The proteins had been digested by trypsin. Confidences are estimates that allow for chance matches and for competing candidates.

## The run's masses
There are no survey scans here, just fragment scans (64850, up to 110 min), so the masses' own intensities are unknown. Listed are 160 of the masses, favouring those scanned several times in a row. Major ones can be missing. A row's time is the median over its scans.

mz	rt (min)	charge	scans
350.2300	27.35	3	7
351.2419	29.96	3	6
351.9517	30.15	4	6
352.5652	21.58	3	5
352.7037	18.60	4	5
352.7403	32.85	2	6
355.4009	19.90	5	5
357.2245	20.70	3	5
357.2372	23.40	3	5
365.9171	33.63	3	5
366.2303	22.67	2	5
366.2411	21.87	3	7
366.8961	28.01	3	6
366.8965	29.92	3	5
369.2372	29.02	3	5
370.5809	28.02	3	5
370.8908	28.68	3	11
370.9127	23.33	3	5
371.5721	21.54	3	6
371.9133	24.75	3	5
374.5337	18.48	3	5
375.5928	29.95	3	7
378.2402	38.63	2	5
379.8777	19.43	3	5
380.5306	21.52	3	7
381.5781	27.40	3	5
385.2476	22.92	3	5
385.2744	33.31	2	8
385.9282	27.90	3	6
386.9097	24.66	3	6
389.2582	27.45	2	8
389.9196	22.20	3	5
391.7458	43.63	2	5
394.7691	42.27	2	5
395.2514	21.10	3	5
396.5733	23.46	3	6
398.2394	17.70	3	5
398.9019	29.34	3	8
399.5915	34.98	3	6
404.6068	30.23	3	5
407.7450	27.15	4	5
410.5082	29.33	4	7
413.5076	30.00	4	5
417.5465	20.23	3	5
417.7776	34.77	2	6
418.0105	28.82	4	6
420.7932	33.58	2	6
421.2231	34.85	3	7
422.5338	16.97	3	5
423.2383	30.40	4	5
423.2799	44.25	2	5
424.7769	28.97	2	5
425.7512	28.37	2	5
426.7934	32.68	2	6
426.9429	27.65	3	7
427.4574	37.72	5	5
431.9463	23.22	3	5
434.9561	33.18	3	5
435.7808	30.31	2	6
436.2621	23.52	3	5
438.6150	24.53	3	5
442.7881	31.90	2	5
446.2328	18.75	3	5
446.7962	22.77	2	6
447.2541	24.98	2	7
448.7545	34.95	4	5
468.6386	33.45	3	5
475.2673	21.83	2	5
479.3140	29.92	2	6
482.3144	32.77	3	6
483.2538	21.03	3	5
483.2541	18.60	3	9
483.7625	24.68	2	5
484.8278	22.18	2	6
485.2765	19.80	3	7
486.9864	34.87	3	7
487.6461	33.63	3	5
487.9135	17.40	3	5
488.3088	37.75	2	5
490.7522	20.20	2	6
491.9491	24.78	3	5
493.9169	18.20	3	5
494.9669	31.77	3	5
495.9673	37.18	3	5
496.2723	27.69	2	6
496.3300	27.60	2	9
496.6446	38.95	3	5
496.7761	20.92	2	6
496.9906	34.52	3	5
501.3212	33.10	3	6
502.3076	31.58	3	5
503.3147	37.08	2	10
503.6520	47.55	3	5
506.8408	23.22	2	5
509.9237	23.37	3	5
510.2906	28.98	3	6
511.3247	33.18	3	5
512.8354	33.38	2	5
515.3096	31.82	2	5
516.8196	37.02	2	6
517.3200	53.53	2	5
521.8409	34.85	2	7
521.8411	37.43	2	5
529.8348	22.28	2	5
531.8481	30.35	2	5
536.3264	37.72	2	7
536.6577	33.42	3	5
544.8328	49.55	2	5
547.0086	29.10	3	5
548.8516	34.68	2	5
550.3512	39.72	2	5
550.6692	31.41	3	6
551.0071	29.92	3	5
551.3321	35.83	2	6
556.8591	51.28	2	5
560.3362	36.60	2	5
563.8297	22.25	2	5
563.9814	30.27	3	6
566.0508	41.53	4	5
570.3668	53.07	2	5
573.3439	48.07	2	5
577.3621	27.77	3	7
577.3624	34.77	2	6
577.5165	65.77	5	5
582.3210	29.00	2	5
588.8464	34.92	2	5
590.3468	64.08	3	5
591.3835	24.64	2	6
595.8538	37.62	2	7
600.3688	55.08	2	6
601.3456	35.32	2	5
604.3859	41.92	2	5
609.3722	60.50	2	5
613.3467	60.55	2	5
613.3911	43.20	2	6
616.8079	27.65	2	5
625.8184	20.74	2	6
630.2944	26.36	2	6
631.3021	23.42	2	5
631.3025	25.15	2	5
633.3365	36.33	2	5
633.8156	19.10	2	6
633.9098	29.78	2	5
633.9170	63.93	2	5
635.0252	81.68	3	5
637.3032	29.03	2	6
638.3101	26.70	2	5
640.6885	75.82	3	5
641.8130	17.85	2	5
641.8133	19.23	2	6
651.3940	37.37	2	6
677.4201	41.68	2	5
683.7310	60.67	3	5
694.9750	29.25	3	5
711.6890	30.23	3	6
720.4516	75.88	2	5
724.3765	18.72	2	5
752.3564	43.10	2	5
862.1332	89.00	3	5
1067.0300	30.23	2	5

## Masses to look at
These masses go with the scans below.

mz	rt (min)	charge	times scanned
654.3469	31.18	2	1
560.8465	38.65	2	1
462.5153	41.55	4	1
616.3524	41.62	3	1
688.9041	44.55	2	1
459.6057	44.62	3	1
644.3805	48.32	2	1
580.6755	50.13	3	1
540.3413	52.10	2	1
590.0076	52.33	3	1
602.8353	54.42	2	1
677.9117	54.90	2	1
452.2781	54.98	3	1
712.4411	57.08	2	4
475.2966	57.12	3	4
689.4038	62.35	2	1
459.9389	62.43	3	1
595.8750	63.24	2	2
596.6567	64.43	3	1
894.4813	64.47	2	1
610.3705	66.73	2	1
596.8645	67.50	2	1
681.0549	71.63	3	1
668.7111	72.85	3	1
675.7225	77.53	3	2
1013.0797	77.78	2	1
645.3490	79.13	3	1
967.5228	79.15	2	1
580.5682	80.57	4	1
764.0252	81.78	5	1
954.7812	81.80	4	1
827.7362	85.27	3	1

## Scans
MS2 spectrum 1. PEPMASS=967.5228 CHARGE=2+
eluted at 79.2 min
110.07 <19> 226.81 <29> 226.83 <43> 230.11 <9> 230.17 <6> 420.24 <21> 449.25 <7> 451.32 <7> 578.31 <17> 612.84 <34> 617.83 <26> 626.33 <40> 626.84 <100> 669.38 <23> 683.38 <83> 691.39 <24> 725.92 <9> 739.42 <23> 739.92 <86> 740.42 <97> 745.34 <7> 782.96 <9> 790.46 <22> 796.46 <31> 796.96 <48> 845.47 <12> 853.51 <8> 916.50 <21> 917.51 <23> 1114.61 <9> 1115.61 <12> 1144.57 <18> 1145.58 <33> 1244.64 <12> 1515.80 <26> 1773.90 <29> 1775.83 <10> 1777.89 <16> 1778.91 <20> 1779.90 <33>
Peak assignments: {"b(1)": 420.24, "b(3)": 578.31, "b(4)": 691.39, "b(5)": 790.46, "y(9)": 1144.57}
Proposed sequence: [TMTpro]-DSAIVPVYYYVNAR
Probability: 90%
Also possible: none found

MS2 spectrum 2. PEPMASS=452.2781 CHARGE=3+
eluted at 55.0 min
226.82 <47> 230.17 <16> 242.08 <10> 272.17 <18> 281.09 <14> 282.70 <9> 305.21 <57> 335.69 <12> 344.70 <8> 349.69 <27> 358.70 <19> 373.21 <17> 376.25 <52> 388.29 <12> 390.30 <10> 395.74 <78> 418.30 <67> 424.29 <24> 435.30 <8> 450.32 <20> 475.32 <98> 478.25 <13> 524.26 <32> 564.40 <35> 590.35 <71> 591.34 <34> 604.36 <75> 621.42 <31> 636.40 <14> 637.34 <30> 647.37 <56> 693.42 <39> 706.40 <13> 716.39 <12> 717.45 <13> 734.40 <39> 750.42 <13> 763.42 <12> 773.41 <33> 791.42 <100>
Peak assignments: {"y(2)²⁺": 282.70, "tag ion": 305.21, "a(1)": 390.30, "b(1)": 418.30, "b(2)": 475.32, "y(2)": 564.40, "b(3)": 590.35, "y(3)": 621.42, "b(4)": 647.37, "a(5)": 706.40, "b(5)-H2O": 716.39, "b(5)": 734.40, "a(6)": 763.42, "b(6)-H2O": 773.41, "b(6)": 791.42}
Proposed sequence: [TMTpro]-LGDGSGLK[TMTpro]
Probability: 99%
Also possible: none found

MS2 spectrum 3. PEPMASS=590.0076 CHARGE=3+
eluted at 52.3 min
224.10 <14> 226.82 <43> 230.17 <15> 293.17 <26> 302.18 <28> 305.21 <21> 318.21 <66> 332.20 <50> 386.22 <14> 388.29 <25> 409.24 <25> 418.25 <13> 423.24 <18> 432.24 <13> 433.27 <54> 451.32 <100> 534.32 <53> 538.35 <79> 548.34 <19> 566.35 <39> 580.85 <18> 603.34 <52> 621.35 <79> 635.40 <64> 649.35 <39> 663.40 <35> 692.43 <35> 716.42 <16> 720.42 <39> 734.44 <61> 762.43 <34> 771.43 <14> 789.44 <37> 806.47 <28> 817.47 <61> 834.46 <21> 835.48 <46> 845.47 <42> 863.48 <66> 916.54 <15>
Peak assignments: {"tag ion": 305.21, "y(3)²⁺": 332.20, "b(1)": 433.27, "y(1)": 451.32, "b(2)": 534.32, "y(2)-H2O": 548.34, "y(2)": 566.35, "b(3)-H2O": 603.34, "b(3)": 621.35, "y(3)": 663.40, "b(4)-H2O": 716.42, "y(4)": 720.42, "b(4)": 734.44, "b(5)-H2O": 817.47, "y(5)": 834.46, "b(5)": 835.48, "b(6)-H2O": 916.54}
Proposed sequence: [TMTpro]-QTSLTVNGPS[Formyl]K[TMTpro]
Probability: 55%
Also possible: [TMTpro]-QTSLT[Formyl]VNGPSK[TMTpro], probability 30%

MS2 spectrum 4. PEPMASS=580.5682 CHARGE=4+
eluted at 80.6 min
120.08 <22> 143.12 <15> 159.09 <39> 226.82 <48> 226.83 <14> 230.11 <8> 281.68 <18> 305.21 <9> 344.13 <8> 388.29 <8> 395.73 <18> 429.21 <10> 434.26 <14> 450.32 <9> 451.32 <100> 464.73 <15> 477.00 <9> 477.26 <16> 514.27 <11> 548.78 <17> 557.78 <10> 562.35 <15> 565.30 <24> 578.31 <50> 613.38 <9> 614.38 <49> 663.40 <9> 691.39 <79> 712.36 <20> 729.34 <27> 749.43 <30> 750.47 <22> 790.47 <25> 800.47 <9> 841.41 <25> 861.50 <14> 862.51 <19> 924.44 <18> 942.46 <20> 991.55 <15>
Peak assignments: {"imm(F)": 120.08, "TQ internal": 230.11, "y(2)-H2O²⁺": 281.68, "tag ion": 305.21, "y(1)": 451.32, "b(2)": 477.26, "y(2)-H2O": 562.35, "b(3)": 578.31, "a(4)": 663.40, "b(4)": 691.39, "y(4)": 750.47, "b(5)": 790.47, "b(6)": 861.50}
Proposed sequence: [TMTpro]-GDTLVATQMSNFGLEK[TMTpro]
Probability: 90%
Also possible: none found

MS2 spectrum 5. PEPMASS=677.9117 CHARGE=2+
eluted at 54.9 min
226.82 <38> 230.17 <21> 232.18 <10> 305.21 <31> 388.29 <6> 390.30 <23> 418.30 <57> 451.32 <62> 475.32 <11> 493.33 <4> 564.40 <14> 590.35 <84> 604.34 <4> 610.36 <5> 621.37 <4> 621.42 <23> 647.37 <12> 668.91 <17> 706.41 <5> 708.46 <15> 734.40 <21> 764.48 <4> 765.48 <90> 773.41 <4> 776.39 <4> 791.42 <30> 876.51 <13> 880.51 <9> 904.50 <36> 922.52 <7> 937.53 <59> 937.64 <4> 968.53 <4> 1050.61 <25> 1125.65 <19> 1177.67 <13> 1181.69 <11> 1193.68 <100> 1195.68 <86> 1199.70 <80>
The same neutral mass as scan 2, in a different charge state and at about the same time. The peaks in common include scan 2's b(1), b(2), b(3), b(4), b(5), b(6), y(2) and y(3).
Peak assignments: {"tag ion": 305.21, "a(1)": 390.30, "b(1)": 418.30, "y(1)": 451.32, "b(2)": 475.32, "y(2)": 564.40, "b(3)": 590.35, "y(3)": 621.42, "b(4)": 647.37, "precursor-H2O²⁺": 668.91, "a(5)": 706.41, "y(4)": 708.46, "b(5)": 734.40, "y(5)": 765.48, "b(6)-H2O": 773.41, "b(6)": 791.42, "a(7)": 876.51, "y(6)": 880.51, "b(7)": 904.50, "y(7)": 937.53}
Proposed sequence: [TMTpro]-LGDGSGLK[TMTpro]
Probability: 99%
Also possible: none found

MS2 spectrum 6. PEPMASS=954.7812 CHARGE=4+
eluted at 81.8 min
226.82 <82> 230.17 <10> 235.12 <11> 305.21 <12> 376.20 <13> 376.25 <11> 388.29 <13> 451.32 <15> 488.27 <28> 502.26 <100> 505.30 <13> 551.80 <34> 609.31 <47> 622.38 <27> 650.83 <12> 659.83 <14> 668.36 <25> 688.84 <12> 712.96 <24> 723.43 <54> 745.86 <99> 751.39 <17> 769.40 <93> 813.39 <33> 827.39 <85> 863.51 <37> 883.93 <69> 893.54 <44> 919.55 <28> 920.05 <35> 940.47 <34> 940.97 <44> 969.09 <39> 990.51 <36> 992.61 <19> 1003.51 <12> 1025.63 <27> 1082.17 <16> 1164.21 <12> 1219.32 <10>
Peak assignments: {"PH internal": 235.12, "tag ion": 305.21, "b(1)": 376.25, "y(1)": 451.32, "b(6)²⁺": 502.26, "b(2)": 505.30, "b(7)²⁺": 551.80, "b(8)²⁺": 609.31, "y(3)": 622.38, "b(9)-H2O²⁺": 650.83, "b(9)²⁺": 659.83, "b(3)": 668.36, "y(8)²⁺": 712.96, "y(4)": 723.43, "b(11)²⁺": 745.86, "b(4)-H2O": 751.39, "b(4)": 769.40, "b(12)²⁺": 827.39, "b(13)²⁺": 883.93, "y(6)": 893.54, "y(12)²⁺": 919.55, "y(12)²⁺ isotope": 920.05, "b(14)²⁺": 940.47, "b(14)²⁺ isotope": 940.97, "y(13)²⁺": 969.09, "y(7)": 992.61, "b(6)": 1003.51, "y(14)²⁺": 1025.63, "y(15)²⁺": 1082.17}
Proposed sequence: [TMTpro]-AEYTPHVDTGDYIIVLNADK[TMTpro]VAVTGNK[TMTpro]
Probability: 99%
Also possible: none found

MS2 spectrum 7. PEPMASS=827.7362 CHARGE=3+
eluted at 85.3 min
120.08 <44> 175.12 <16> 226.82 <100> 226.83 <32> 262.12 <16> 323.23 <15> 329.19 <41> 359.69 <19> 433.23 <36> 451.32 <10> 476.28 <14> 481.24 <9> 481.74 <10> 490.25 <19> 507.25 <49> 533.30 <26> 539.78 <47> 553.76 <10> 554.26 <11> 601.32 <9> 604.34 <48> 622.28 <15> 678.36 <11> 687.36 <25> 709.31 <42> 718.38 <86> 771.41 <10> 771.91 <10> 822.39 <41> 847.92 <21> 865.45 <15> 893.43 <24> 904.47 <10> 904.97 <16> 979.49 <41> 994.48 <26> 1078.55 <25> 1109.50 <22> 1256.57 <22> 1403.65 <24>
Peak assignments: {"imm(F)": 120.08, "y(1)": 175.12, "NF internal": 262.12, "b(2)": 476.28, "y(5)": 507.25, "b(3)": 533.30, "b(4)": 604.34, "y(6)": 622.28, "y(7)": 709.31, "b(5)": 718.38, "y(8)": 822.39, "b(6)": 865.45, "y(9)": 893.43, "b(7)": 979.49, "y(10)": 994.48, "b(8)": 1078.55, "y(11)": 1109.50, "y(12)": 1256.57, "y(13)": 1403.65}
Proposed sequence: [TMTpro]-GNGANFNVFFDTALSDSSSAR
Probability: 99%
Also possible: none found

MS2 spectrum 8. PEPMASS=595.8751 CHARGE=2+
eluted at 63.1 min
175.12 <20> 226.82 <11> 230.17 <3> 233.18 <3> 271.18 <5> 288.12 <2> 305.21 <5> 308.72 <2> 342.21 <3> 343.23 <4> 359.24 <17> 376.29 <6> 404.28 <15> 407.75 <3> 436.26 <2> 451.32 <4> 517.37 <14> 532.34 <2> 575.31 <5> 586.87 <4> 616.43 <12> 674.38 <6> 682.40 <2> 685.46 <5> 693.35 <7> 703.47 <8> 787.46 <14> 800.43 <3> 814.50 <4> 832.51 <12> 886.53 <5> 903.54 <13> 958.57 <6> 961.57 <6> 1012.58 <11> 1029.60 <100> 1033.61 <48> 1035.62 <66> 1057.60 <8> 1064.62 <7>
Peak assignments: {"y(1)": 175.12, "y(2)-NH3": 271.18, "SEA internal": 288.12, "tag ion": 305.21, "y(3)-NH3": 342.21, "y(3)": 359.24, "a(1)": 376.29, "b(1)": 404.28, "b(2)": 517.37, "y(5)": 575.31, "precursor-H2O²⁺": 586.87, "b(3)": 616.43, "y(6)": 674.38, "b(4)-H2O": 685.46, "b(4)": 703.47, "y(7)": 787.46, "b(5)-H2O": 814.50, "b(5)": 832.51, "b(6)": 903.54}
Proposed sequence: [TMTpro]-VIVSEALR
Probability: 99%
Also possible: none found

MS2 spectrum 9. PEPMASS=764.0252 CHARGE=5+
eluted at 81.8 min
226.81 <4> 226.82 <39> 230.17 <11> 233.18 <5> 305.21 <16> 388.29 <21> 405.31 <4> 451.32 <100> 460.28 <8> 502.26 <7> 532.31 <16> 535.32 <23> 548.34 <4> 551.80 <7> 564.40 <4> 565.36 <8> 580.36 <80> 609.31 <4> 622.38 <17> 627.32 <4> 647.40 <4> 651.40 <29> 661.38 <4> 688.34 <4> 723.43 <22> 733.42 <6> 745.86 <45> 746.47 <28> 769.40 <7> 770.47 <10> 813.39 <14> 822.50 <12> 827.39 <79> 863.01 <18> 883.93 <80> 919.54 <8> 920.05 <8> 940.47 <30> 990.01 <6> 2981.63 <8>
The same neutral mass as scan 6, at another charge and at about the same time. The peaks in common include scan 6's b(8)²⁺, b(11)²⁺, b(12)²⁺, b(13)²⁺, b(14)²⁺, y(1), y(3) and y(4).
Peak assignments: {"tag ion": 305.21, "y(1)": 451.32, "b(6)²⁺": 502.26, "y(2)-NH3": 548.34, "b(7)²⁺": 551.80, "y(2)": 565.36, "b(8)²⁺": 609.31, "y(3)": 622.38, "DK[TMTpro]V internal": 647.40, "b(10)²⁺": 688.34, "y(4)": 723.43, "NADK[TMTpro] internal": 733.42, "b(11)²⁺": 745.86, "b(4)": 769.40, "y(9)²⁺": 770.47, "y(5)": 822.50, "b(12)²⁺": 827.39, "y(11)²⁺": 863.01, "b(13)²⁺": 883.93, "b(14)²⁺": 940.47, "b(15)²⁺": 990.01}
Proposed sequence: [TMTpro]-AEYTPHVDTGDYIIVLNADK[TMTpro]VAVTGNK[TMTpro]
Probability: 99%
Also possible: none found

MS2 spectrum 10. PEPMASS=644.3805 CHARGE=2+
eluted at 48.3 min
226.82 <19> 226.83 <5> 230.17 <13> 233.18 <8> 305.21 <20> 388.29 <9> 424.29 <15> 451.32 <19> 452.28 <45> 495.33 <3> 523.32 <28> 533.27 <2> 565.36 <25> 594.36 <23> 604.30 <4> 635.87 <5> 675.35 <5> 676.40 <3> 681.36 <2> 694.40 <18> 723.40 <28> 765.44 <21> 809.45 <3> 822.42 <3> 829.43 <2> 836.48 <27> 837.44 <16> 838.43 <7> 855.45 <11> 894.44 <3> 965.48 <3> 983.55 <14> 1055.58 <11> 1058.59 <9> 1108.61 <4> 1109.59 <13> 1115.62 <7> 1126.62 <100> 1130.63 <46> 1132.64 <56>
Peak assignments: {"tag ion": 305.21, "a(1)": 424.29, "y(1)": 451.32, "b(1)": 452.28, "a(2)": 495.33, "b(2)": 523.32, "b(3)": 594.36, "precursor-NH3²⁺": 635.87, "y(4)-H2O": 676.40, "y(4)": 694.40, "y(5)": 765.44, "a(6)": 809.45, "y(6)": 836.48, "b(6)": 837.44}
Proposed sequence: [TMTpro]-FAADAGK[TMTpro]
Probability: 90%
Also possible: none found

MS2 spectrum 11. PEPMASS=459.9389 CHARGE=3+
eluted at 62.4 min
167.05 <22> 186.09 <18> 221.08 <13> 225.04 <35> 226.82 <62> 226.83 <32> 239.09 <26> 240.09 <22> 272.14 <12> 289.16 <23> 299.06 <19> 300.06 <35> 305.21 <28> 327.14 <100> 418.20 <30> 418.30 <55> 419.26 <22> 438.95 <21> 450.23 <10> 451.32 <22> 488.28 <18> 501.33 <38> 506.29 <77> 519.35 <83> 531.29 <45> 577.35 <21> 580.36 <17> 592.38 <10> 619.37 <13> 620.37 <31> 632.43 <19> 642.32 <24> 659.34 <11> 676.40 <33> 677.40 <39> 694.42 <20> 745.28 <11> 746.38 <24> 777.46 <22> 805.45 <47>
Peak assignments: {"y(2)-NH3": 272.14, "y(2)": 289.16, "tag ion": 305.21, "y(3)": 418.20, "b(1)": 418.30, "b(2)-H2O": 501.33, "b(2)": 519.35, "y(4)": 531.29, "b(3)": 632.43, "y(5)-NH3": 642.32, "y(5)": 659.34, "y(6)": 746.38}
Proposed sequence: [TMTpro]-LTLSQIENR
Probability: 99%
Also possible: none found

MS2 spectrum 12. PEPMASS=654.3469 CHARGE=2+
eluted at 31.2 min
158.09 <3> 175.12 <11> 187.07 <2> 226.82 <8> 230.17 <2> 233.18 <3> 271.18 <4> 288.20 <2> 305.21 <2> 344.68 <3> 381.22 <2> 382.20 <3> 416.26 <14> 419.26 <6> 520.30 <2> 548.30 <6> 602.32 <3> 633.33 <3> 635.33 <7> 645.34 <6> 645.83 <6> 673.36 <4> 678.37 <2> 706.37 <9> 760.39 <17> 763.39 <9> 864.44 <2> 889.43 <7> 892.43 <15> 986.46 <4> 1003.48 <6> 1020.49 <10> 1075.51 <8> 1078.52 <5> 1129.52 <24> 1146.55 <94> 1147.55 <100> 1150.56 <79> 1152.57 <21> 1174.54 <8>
Peak assignments: {"y(1)-NH3": 158.09, "y(1)": 175.12, "y(2)-NH3": 271.18, "y(2)": 288.20, "tag ion": 305.21, "y(3)": 416.26, "b(1)": 419.26, "a(2)": 520.30, "b(2)": 548.30, "y(5)": 602.32, "b(3)": 635.33, "precursor-H2O²⁺": 645.34, "precursor-NH3²⁺": 645.83, "y(6)": 673.36, "a(4)": 678.37, "b(4)": 706.37, "y(7)": 760.39, "b(5)": 763.39, "a(6)": 864.44, "y(8)": 889.43, "b(6)": 892.43, "b(7)": 1020.49}
Proposed sequence: [TMTpro]-NESAGEQLR
Probability: 99%
Also possible: none found

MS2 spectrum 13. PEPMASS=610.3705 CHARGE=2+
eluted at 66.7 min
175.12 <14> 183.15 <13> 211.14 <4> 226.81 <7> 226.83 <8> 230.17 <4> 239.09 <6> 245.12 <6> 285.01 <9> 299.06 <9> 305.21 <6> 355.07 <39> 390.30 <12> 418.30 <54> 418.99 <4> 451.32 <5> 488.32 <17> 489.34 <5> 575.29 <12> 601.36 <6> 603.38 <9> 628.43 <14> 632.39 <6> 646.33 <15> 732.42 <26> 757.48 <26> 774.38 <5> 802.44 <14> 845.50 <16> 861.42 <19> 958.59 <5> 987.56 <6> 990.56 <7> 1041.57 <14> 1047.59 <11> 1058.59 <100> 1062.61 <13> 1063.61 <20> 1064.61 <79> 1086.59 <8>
Peak assignments: {"y(1)": 175.12, "y(2)-NH3": 245.12, "tag ion": 305.21, "a(1)": 390.30, "b(1)": 418.30, "y(4)": 488.32, "b(2)": 489.34, "precursor-H2O²⁺": 601.36, "b(3)": 603.38, "b(4)": 732.42, "y(7)": 802.44, "b(5)": 845.50, "b(6)": 958.59}
Proposed sequence: [TMTpro]-IANELLSR
Probability: 99%
Also possible: none found
Likely co-fragmented peptide: [TMTpro]-LPIEPISQASANQR, 3+, precursor 610.01. Ions: y(5) 575.29, b(3) 628.43, y(6) 646.33, b(4) 757.48, y(7) 774.38, y(8) 861.42

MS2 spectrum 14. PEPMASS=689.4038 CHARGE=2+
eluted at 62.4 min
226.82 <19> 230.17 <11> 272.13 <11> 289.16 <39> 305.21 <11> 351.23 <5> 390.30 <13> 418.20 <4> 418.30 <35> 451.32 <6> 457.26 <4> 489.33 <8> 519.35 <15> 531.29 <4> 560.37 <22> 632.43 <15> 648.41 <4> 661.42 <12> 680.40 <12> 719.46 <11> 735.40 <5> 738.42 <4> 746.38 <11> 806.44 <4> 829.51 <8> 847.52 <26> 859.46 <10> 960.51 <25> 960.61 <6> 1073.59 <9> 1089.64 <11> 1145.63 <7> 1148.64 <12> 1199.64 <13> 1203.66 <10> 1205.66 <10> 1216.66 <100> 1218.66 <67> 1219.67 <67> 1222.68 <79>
Same neutral mass as scan 11, in a different charge state and at about the same time. Shared peaks include scan 11's b(1), b(2), b(3), y(2), y(3), y(4) and y(6).
Peak assignments: {"y(2)-NH3": 272.13, "y(2)": 289.16, "tag ion": 305.21, "a(1)": 390.30, "y(3)": 418.20, "b(1)": 418.30, "b(2)": 519.35, "y(4)": 531.29, "b(3)": 632.43, "precursor-H2O²⁺": 680.40, "b(4)": 719.46, "y(6)": 746.38, "b(5)-H2O": 829.51, "b(5)": 847.52, "y(7)": 859.46, "y(8)": 960.51, "b(6)": 960.61, "b(7)": 1089.64}
Proposed sequence: [TMTpro]-LTLSQIENR
Probability: 99%
Also possible: none found

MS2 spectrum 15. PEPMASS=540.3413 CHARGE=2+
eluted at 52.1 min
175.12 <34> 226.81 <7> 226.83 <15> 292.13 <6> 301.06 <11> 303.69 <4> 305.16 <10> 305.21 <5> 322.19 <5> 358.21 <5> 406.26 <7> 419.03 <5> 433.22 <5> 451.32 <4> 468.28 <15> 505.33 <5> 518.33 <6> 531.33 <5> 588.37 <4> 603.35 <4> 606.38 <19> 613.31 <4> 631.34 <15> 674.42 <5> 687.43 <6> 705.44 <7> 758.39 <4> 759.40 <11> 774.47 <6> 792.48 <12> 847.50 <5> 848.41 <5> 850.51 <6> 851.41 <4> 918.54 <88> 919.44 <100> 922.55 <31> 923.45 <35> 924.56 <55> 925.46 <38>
Peak assignments: {"y(1)": 175.12, "tag ion": 305.21, "y(3)-NH3": 358.21, "b(1)": 406.26, "b(2)": 505.33, "precursor-H2O²⁺": 531.33, "b(3)-H2O": 588.37, "b(3)": 606.38, "y(6)": 674.42, "b(4)-H2O": 687.43, "b(4)": 705.44, "b(5)-H2O": 774.47, "b(5)": 792.48}
Proposed sequence: [TMTpro]-TVTVSLR
Probability: 99%
Also possible: none found

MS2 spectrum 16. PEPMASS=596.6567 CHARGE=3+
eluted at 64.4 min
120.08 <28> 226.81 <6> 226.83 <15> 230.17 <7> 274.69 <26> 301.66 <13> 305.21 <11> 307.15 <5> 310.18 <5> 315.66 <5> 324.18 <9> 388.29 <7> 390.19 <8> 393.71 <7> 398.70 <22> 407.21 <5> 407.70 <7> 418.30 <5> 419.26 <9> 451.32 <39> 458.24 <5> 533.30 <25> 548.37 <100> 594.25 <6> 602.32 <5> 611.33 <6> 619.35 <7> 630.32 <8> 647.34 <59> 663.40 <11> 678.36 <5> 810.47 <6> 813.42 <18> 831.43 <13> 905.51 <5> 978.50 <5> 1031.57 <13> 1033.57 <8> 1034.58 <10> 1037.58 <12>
Peak assignments: {"imm(F)": 120.08, "y(2)²⁺": 274.69, "tag ion": 305.21, "b(1)": 419.26, "y(1)": 451.32, "b(2)": 533.30, "y(2)": 548.37, "PSFFD internal": 594.25, "a(3)": 619.35, "b(3)-NH3": 630.32, "b(3)": 647.34, "y(3)": 663.40, "y(4)": 810.47, "b(5)-H2O": 813.42, "b(5)": 831.43, "b(6)": 978.50}
Proposed sequence: [TMTpro]-NNNPSFFDPK[TMTpro]
Probability: 99%
Also possible: none found

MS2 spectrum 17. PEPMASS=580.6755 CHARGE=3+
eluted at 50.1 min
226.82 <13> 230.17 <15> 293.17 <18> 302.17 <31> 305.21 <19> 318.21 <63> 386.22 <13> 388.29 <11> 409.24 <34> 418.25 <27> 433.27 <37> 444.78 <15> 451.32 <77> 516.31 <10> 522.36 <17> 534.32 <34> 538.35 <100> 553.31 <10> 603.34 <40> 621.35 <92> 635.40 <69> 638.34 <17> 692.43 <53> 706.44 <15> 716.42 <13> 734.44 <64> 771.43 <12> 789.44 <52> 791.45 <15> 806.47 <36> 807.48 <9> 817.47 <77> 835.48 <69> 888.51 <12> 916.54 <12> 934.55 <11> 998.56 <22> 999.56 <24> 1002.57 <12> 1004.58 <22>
Peak assignments: {"tag ion": 305.21, "y(3)²⁺": 318.21, "b(1)": 433.27, "y(1)": 451.32, "b(2)-H2O": 516.31, "b(2)": 534.32, "y(2)": 538.35, "b(3)-H2O": 603.34, "b(3)": 621.35, "y(3)": 635.40, "y(4)": 692.43, "a(4)": 706.44, "b(4)-H2O": 716.42, "b(4)": 734.44, "y(5)-NH3": 789.44, "y(5)": 806.47, "b(5)-H2O": 817.47, "b(5)": 835.48, "y(6)-NH3": 888.51, "b(6)-H2O": 916.54, "b(6)": 934.55}
Proposed sequence: [TMTpro]-QTSLTVNGPSK[TMTpro]
Probability: 99%
Also possible: none found

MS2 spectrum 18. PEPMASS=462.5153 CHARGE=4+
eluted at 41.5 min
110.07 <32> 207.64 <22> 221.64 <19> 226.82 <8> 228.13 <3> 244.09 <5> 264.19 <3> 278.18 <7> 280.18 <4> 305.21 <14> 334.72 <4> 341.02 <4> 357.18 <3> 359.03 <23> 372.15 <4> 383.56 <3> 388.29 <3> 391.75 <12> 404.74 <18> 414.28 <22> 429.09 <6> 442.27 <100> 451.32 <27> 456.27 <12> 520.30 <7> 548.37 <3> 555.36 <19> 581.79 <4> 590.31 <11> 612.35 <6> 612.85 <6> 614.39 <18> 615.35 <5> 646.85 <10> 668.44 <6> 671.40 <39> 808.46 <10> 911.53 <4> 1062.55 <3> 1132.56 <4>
Peak assignments: {"imm(H)": 110.07, "b(1)²⁺": 221.64, "LN internal": 228.13, "NE internal": 244.09, "b(2)²⁺": 278.18, "tag ion": 305.21, "b(3)²⁺": 334.72, "LNE internal": 357.18, "NEQ internal": 372.15, "b(4)²⁺": 391.75, "y(4)²⁺": 404.74, "a(1)": 414.28, "b(1)": 442.27, "y(1)": 451.32, "b(5)²⁺": 456.27, "b(6)²⁺": 520.30, "b(2)": 555.36, "y(7)-NH3²⁺": 581.79, "y(7)²⁺": 590.31, "y(2)": 614.39, "y(8)²⁺": 646.85, "b(3)": 668.44, "y(3)": 671.40, "y(4)": 808.46, "b(5)": 911.53}
Proposed sequence: [TMTpro]-HILNEQHGYK[TMTpro]
Probability: 99%
Also possible: none found

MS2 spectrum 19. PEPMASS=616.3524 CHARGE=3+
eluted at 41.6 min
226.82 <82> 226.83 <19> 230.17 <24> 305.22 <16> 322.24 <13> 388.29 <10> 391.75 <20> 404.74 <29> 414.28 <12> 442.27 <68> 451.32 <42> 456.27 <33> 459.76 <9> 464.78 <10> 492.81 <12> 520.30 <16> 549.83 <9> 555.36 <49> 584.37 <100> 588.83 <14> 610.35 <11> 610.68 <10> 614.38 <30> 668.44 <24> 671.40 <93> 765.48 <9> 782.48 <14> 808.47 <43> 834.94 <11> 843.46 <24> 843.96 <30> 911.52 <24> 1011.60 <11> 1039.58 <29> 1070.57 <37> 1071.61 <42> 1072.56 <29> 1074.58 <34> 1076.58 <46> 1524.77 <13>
Same neutral mass as scan 18, at another charge and at about the same time. Recurring here: that scan's b(5), b(5)²⁺, b(6)²⁺, y(1), y(2), y(3), y(4) and y(4)²⁺.
Peak assignments: {"tag ion": 305.22, "b(4)²⁺": 391.75, "y(4)²⁺": 404.74, "a(1)": 414.28, "b(1)": 442.27, "y(1)": 451.32, "b(5)²⁺": 456.27, "b(6)²⁺": 520.30, "b(2)": 555.36, "b(7)²⁺": 588.83, "precursor-H2O³⁺": 610.35, "precursor-NH3³⁺": 610.68, "y(2)": 614.38, "b(3)": 668.44, "y(3)": 671.40, "b(4)": 782.48, "y(4)": 808.47, "b(5)": 911.52, "a(6)": 1011.60, "b(6)": 1039.58}
Proposed sequence: [TMTpro]-HILNEQHGYK[TMTpro]
Probability: 99%
Also possible: none found

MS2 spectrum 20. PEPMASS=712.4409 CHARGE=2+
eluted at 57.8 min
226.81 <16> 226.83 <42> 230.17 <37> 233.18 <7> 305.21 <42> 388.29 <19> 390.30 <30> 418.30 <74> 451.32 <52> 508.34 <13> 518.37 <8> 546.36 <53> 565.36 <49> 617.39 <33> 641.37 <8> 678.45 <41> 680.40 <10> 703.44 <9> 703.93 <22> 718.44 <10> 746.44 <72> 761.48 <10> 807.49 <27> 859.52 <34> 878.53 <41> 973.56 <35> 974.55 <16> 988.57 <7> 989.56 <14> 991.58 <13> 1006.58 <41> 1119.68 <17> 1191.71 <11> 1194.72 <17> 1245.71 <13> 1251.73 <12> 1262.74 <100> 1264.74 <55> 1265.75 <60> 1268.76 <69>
Peak assignments: {"tag ion": 305.21, "a(1)": 390.30, "b(1)": 418.30, "y(1)": 451.32, "a(2)": 518.37, "b(2)": 546.36, "y(2)": 565.36, "b(3)": 617.39, "y(3)": 678.45, "precursor-H2O²⁺": 703.44, "precursor-NH3²⁺": 703.93, "a(4)": 718.44, "b(4)": 746.44, "y(4)": 807.49, "b(5)": 859.52, "y(5)": 878.53, "b(6)": 973.56, "y(6)-H2O": 988.57, "y(6)-NH3": 989.56, "y(6)": 1006.58}
Proposed sequence: [TMTpro]-LQAELNK[TMTpro]
Probability: 99%
Also possible: none found

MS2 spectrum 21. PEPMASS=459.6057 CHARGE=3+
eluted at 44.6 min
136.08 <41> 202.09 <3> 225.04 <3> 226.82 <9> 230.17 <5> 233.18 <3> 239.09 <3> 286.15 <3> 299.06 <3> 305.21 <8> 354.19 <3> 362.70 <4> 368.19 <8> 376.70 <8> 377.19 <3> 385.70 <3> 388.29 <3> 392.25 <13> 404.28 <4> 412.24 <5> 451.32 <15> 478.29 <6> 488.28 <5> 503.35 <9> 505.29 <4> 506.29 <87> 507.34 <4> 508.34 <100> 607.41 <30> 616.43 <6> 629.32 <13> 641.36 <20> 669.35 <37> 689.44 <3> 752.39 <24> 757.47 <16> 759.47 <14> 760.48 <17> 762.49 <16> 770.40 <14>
Peak assignments: {"imm(Y)": 136.08, "tag ion": 305.21, "b(1)": 392.25, "y(1)": 451.32, "a(2)": 478.29, "b(2)-H2O": 488.28, "b(2)": 506.29, "y(2)": 508.34, "y(3)": 607.41, "a(3)": 641.36, "b(3)": 669.35, "b(4)-H2O": 752.39, "b(4)": 770.40}
Proposed sequence: [TMTpro]-SNYTVGK[TMTpro]
Probability: 99%
Also possible: none found

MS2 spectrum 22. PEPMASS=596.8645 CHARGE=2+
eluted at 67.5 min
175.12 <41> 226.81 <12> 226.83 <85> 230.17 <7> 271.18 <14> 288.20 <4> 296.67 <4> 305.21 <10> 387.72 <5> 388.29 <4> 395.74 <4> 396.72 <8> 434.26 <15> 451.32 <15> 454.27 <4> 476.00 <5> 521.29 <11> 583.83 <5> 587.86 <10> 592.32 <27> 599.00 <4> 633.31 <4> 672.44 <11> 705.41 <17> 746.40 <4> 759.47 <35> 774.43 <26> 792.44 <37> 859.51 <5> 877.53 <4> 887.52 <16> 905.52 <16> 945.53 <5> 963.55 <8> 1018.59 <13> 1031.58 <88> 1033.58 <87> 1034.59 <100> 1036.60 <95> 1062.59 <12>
Peak assignments: {"y(1)": 175.12, "y(2)-NH3": 271.18, "y(2)": 288.20, "tag ion": 305.21, "b(1)": 434.26, "b(2)": 521.29, "precursor-H2O²⁺": 587.86, "b(3)": 592.32, "y(6)": 672.44, "b(4)": 705.41, "y(7)": 759.47, "b(5)-H2O": 774.43, "b(5)": 792.44, "a(6)": 877.53, "b(6)-H2O": 887.52, "b(6)": 905.52}
Proposed sequence: [TMTpro]-ESALSILR
Probability: 99%
Also possible: none found

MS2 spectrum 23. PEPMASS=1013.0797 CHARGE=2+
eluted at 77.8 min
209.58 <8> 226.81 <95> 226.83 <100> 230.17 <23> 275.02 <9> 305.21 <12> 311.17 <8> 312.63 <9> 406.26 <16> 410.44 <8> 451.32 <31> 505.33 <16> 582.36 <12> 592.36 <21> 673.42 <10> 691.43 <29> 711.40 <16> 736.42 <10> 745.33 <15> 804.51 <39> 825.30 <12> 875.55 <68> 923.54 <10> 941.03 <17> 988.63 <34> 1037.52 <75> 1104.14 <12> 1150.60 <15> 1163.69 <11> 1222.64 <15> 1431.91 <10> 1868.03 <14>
Peak assignments: {"tag ion": 305.21, "b(1)": 406.26, "y(1)": 451.32, "b(2)": 505.33, "y(2)": 582.36, "b(3)": 592.36, "b(4)-H2O": 673.42, "b(4)": 691.43, "y(3)": 711.40, "b(5)": 804.51, "b(6)": 875.55, "b(7)": 988.63, "y(6)": 1037.52, "y(7)": 1150.60}
Proposed sequence: [TMTpro]-TVSVLALPNDEMK[TMTpro]
Probability: 99%
Also possible: none found

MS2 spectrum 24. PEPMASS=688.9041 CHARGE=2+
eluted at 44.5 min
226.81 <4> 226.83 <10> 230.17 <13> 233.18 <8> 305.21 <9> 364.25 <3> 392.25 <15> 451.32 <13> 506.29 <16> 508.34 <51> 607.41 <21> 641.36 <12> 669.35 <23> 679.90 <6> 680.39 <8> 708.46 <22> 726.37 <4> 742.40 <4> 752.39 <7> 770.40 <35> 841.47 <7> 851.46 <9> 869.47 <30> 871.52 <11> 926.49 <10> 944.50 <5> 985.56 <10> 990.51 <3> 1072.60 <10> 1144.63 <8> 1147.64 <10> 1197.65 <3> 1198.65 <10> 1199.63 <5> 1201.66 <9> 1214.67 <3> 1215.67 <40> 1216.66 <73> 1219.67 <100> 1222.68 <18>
Same neutral mass as scan 21, in a different charge state and at about the same time. Recurring here: scan 21's b(1), b(2), b(3), b(4), y(1), y(2) and y(3).
Peak assignments: {"tag ion": 305.21, "a(1)": 364.25, "b(1)": 392.25, "y(1)": 451.32, "b(2)": 506.29, "y(2)": 508.34, "y(3)": 607.41, "a(3)": 641.36, "b(3)": 669.35, "precursor-H2O²⁺": 679.90, "precursor-NH3²⁺": 680.39, "y(4)": 708.46, "a(4)": 742.40, "b(4)-H2O": 752.39, "b(4)": 770.40, "a(5)": 841.47, "b(5)-H2O": 851.46, "b(5)": 869.47, "y(5)": 871.52, "b(6)": 926.49, "y(6)": 985.56}
Proposed sequence: [TMTpro]-SNYTVGK[TMTpro]
Probability: 99%
Also possible: none found

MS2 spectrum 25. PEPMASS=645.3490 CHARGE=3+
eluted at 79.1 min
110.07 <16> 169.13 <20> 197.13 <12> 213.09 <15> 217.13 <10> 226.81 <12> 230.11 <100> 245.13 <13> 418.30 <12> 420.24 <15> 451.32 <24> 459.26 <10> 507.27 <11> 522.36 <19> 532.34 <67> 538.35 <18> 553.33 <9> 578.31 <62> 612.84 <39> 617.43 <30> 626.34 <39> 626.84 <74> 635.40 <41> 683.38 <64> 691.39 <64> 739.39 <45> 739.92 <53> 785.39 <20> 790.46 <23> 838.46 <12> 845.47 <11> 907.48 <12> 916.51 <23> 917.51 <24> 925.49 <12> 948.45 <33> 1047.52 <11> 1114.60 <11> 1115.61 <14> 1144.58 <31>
The same neutral mass as scan 1, at another charge and at about the same time. The peaks in common include that scan's b(1), b(3), b(4), b(5) and y(9).
Peak assignments: {"b(1)": 420.24, "VPVY internal": 459.26, "b(2)": 507.27, "b(3)": 578.31, "b(4)": 691.39, "y(6)": 785.39, "b(5)": 790.46, "y(7)": 948.45, "y(8)": 1047.52, "y(9)": 1144.58}
Proposed sequence: [TMTpro]-DSAIVPVYYYVNAR
Probability: 99%
Also possible: none found
Likely co-fragmented peptide: [TMTpro]-FTGEVSLTGQPFVM[Oxidation]EPSK[TMTpro], 4+, precursor 645.35. Ions: y(1) 451.32, y(2) 538.35, b(2) 553.33, y(3) 635.40, b(4) 739.39, b(5) 838.46, b(6) 925.49

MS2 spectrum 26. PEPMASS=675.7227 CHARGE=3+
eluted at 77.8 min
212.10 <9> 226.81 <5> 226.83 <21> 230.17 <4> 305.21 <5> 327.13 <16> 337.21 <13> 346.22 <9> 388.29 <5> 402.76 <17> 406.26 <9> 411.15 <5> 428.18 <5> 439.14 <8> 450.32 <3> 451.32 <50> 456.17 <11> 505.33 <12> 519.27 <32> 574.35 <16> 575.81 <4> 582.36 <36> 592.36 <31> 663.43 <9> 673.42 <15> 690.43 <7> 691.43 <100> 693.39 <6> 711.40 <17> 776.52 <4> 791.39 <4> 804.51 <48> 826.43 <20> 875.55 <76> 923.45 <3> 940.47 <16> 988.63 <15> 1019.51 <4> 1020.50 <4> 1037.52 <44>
The same neutral mass as scan 23, at another charge and at about the same time. The peaks in common include that scan's b(4), b(5), b(6), b(7), y(1), y(2), y(3) and y(6).
Peak assignments: {"PN internal": 212.10, "tag ion": 305.21, "PND internal": 327.13, "b(1)": 406.26, "y(1)": 451.32, "PNDE internal": 456.17, "b(2)": 505.33, "y(6)²⁺": 519.27, "b(3)-H2O": 574.35, "y(7)²⁺": 575.81, "y(2)": 582.36, "b(3)": 592.36, "a(4)": 663.43, "b(4)-H2O": 673.42, "b(4)": 691.43, "y(3)-H2O": 693.39, "y(3)": 711.40, "a(5)": 776.52, "b(5)": 804.51, "y(4)": 826.43, "b(6)": 875.55, "y(5)-NH3": 923.45, "y(5)": 940.47, "b(7)": 988.63, "y(6)-H2O": 1019.51, "y(6)-NH3": 1020.50, "y(6)": 1037.52}
Proposed sequence: [TMTpro]-TVSVLALPNDEMK[TMTpro]
Probability: 99%
Also possible: none found

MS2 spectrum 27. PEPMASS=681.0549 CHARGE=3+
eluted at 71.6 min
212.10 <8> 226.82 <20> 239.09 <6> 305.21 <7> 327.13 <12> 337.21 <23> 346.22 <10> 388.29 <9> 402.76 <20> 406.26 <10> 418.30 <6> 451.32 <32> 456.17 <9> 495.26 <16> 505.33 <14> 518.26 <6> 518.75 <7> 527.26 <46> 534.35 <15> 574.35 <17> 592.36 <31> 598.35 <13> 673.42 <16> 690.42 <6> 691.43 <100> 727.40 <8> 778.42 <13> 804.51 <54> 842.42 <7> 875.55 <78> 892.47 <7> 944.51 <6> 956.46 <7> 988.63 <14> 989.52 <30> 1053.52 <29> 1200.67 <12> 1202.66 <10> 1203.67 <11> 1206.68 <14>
Compared with scan 26, the neutral mass is about 16.00 Da heavier. The peaks in common include scan 26's b(1), b(2), b(3), b(4), b(5), b(6), b(7) and y(1). Shifted by that mass: that scan's y(2) to 598.35, y(3) to 727.40, y(4) to 842.42, y(5) to 956.46, y(6) to 1053.52.
Peak assignments: {"PN internal": 212.10, "tag ion": 305.21, "PND internal": 327.13, "b(1)": 406.26, "y(1)": 451.32, "PNDE internal": 456.17, "y(6)-CH4SO²⁺": 495.26, "b(2)": 505.33, "y(6)-H2O²⁺": 518.26, "y(6)-NH3²⁺": 518.75, "y(6)²⁺": 527.26, "y(2)-CH4SO": 534.35, "b(3)-H2O": 574.35, "b(3)": 592.36, "y(2)": 598.35, "b(4)-H2O": 673.42, "b(4)": 691.43, "y(3)": 727.40, "y(4)-CH4SO": 778.42, "b(5)": 804.51, "y(4)": 842.42, "b(6)": 875.55, "y(5)-CH4SO": 892.47, "y(5)": 956.46, "b(7)": 988.63, "y(6)-CH4SO": 989.52, "y(6)": 1053.52}
Proposed sequence: [TMTpro]-TVSVLALPNDEM[Oxidation]K[TMTpro]
Probability: 99%
Also possible: none found

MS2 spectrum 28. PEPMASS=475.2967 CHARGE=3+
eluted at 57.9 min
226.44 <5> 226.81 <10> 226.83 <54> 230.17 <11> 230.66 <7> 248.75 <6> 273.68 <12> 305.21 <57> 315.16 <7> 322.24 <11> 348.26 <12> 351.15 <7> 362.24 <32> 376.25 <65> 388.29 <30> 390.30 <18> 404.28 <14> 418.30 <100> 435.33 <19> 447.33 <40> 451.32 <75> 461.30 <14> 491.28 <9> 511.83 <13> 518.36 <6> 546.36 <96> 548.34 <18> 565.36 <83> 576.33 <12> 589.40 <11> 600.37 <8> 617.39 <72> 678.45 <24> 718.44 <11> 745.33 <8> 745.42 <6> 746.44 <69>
Same neutral mass as scan 20, in a different charge state and at about the same time. Shared peaks include scan 20's b(1), b(2), b(3), b(4), y(1), y(2) and y(3).
Peak assignments: {"tag ion": 305.21, "a(1)": 390.30, "b(1)": 418.30, "y(1)": 451.32, "a(2)": 518.36, "b(2)": 546.36, "y(2)-NH3": 548.34, "y(2)": 565.36, "a(3)": 589.40, "b(3)-NH3": 600.37, "b(3)": 617.39, "y(3)": 678.45, "a(4)": 718.44, "b(4)": 746.44}
Proposed sequence: [TMTpro]-LQAELNK[TMTpro]
Probability: 99%
Also possible: none found

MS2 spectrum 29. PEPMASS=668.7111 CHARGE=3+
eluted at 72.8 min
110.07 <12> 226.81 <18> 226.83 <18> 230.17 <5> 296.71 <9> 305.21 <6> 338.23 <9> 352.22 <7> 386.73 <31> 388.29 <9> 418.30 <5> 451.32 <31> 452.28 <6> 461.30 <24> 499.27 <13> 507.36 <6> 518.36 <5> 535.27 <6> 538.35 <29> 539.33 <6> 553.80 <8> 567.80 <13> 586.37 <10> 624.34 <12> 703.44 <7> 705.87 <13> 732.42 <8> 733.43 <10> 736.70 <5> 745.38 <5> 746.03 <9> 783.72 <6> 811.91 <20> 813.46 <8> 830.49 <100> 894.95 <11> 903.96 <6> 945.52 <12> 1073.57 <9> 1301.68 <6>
Peak assignments: {"tag ion": 305.21, "a(2)": 518.36, "y(5)": 586.37, "y(6)": 733.43, "y(7)-NH3": 813.46, "y(7)": 830.49, "y(8)": 945.52, "y(9)": 1073.57}
Proposed sequence: [Acetyl]-AK[TMTpro]GQSLQDPFLNALR
Probability: 90%
Also possible: none found

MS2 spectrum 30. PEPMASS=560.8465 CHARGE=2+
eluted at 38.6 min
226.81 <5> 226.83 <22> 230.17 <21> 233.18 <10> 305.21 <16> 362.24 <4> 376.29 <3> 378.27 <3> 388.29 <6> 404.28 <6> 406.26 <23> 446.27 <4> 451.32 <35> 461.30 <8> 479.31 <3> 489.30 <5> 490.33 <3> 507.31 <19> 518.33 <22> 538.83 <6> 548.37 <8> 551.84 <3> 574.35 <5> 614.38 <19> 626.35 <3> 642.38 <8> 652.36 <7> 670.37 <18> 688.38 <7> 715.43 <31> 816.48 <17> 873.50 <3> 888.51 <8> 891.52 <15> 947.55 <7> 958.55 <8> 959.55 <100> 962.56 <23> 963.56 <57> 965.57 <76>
Peak assignments: nothing assigned
Proposed sequence: no peptide assigned

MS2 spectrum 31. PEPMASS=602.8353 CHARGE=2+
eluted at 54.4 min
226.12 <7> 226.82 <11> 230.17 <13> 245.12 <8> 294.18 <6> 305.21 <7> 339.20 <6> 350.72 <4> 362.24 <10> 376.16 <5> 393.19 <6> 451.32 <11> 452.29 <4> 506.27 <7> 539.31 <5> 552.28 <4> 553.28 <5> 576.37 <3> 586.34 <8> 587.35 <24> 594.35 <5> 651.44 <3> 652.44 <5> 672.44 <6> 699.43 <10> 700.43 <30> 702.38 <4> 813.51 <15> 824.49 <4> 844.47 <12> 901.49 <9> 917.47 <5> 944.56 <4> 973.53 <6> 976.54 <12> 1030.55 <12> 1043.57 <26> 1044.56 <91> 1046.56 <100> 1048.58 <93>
Peak assignments: {"tag ion": 305.21, "b(2)": 539.31, "b(3)": 702.38, "b(5)": 917.47, "b(6)": 1030.55}
Proposed sequence: [TMTpro]-SFYQSIR
Probability: 80%
Also possible: [TMTpro]-SFLNYTR, probability 10%

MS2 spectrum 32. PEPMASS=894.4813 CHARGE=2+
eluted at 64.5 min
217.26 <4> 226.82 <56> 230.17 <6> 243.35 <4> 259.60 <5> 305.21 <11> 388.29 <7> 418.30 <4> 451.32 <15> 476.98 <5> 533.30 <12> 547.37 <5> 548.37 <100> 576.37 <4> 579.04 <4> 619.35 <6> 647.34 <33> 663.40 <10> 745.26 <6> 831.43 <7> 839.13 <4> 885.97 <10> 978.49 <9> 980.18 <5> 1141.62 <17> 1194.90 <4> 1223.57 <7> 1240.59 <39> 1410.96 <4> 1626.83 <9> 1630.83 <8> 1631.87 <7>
The same neutral mass as scan 16, at another charge and at about the same time. Recurring here: that scan's b(2), b(3), b(5), b(6), y(1), y(2) and y(3).
Peak assignments: {"tag ion": 305.21, "y(1)": 451.32, "b(2)": 533.30, "y(2)": 548.37, "a(3)": 619.35, "b(3)": 647.34, "y(3)": 663.40, "b(5)": 831.43, "precursor-NH3²⁺": 885.97, "b(6)": 978.49, "y(7)": 1141.62, "b(8)-NH3": 1223.57, "b(8)": 1240.59}
Proposed sequence: [TMTpro]-NNNPSFFDPK[TMTpro]
Probability: 99%
Also possible: none found

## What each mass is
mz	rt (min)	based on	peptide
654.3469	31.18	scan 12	[TMTpro]-NESAGEQLR
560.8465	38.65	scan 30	not assigned
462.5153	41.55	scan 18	[TMTpro]-HILNEQHGYK[TMTpro]
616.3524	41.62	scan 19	[TMTpro]-HILNEQHGYK[TMTpro]
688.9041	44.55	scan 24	[TMTpro]-SNYTVGK[TMTpro]
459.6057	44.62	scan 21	[TMTpro]-SNYTVGK[TMTpro]
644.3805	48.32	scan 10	[TMTpro]-FAADAGK[TMTpro]
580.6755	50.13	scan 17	[TMTpro]-QTSLTVNGPSK[TMTpro]
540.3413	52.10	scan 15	[TMTpro]-TVTVSLR
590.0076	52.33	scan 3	[TMTpro]-QTSLTVNGPS[Formyl]K[TMTpro] (site uncertain)
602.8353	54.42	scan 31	[TMTpro]-SFYQSIR (uncertain)
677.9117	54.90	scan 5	[TMTpro]-LGDGSGLK[TMTpro]
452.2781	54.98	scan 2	[TMTpro]-LGDGSGLK[TMTpro]
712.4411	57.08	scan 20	[TMTpro]-LQAELNK[TMTpro]
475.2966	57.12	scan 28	[TMTpro]-LQAELNK[TMTpro]
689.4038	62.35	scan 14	[TMTpro]-LTLSQIENR
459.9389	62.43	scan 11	[TMTpro]-LTLSQIENR
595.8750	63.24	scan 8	[TMTpro]-VIVSEALR
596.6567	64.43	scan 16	[TMTpro]-NNNPSFFDPK[TMTpro]
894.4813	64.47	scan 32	[TMTpro]-NNNPSFFDPK[TMTpro]
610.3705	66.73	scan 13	[TMTpro]-IANELLSR
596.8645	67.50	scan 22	[TMTpro]-ESALSILR
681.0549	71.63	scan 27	[TMTpro]-TVSVLALPNDEM[Oxidation]K[TMTpro]
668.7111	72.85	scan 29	[Acetyl]-AK[TMTpro]GQSLQDPFLNALR
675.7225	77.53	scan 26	[TMTpro]-TVSVLALPNDEMK[TMTpro]
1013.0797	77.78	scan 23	[TMTpro]-TVSVLALPNDEMK[TMTpro]
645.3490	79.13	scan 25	[TMTpro]-DSAIVPVYYYVNAR
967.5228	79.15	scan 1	[TMTpro]-DSAIVPVYYYVNAR
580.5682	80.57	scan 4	[TMTpro]-GDTLVATQMSNFGLEK[TMTpro]
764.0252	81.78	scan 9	[TMTpro]-AEYTPHVDTGDYIIVLNADK[TMTpro]VAVTGNK[TMTpro]
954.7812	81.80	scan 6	[TMTpro]-AEYTPHVDTGDYIIVLNADK[TMTpro]VAVTGNK[TMTpro]
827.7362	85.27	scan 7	[TMTpro]-GNGANFNVFFDTALSDSSSAR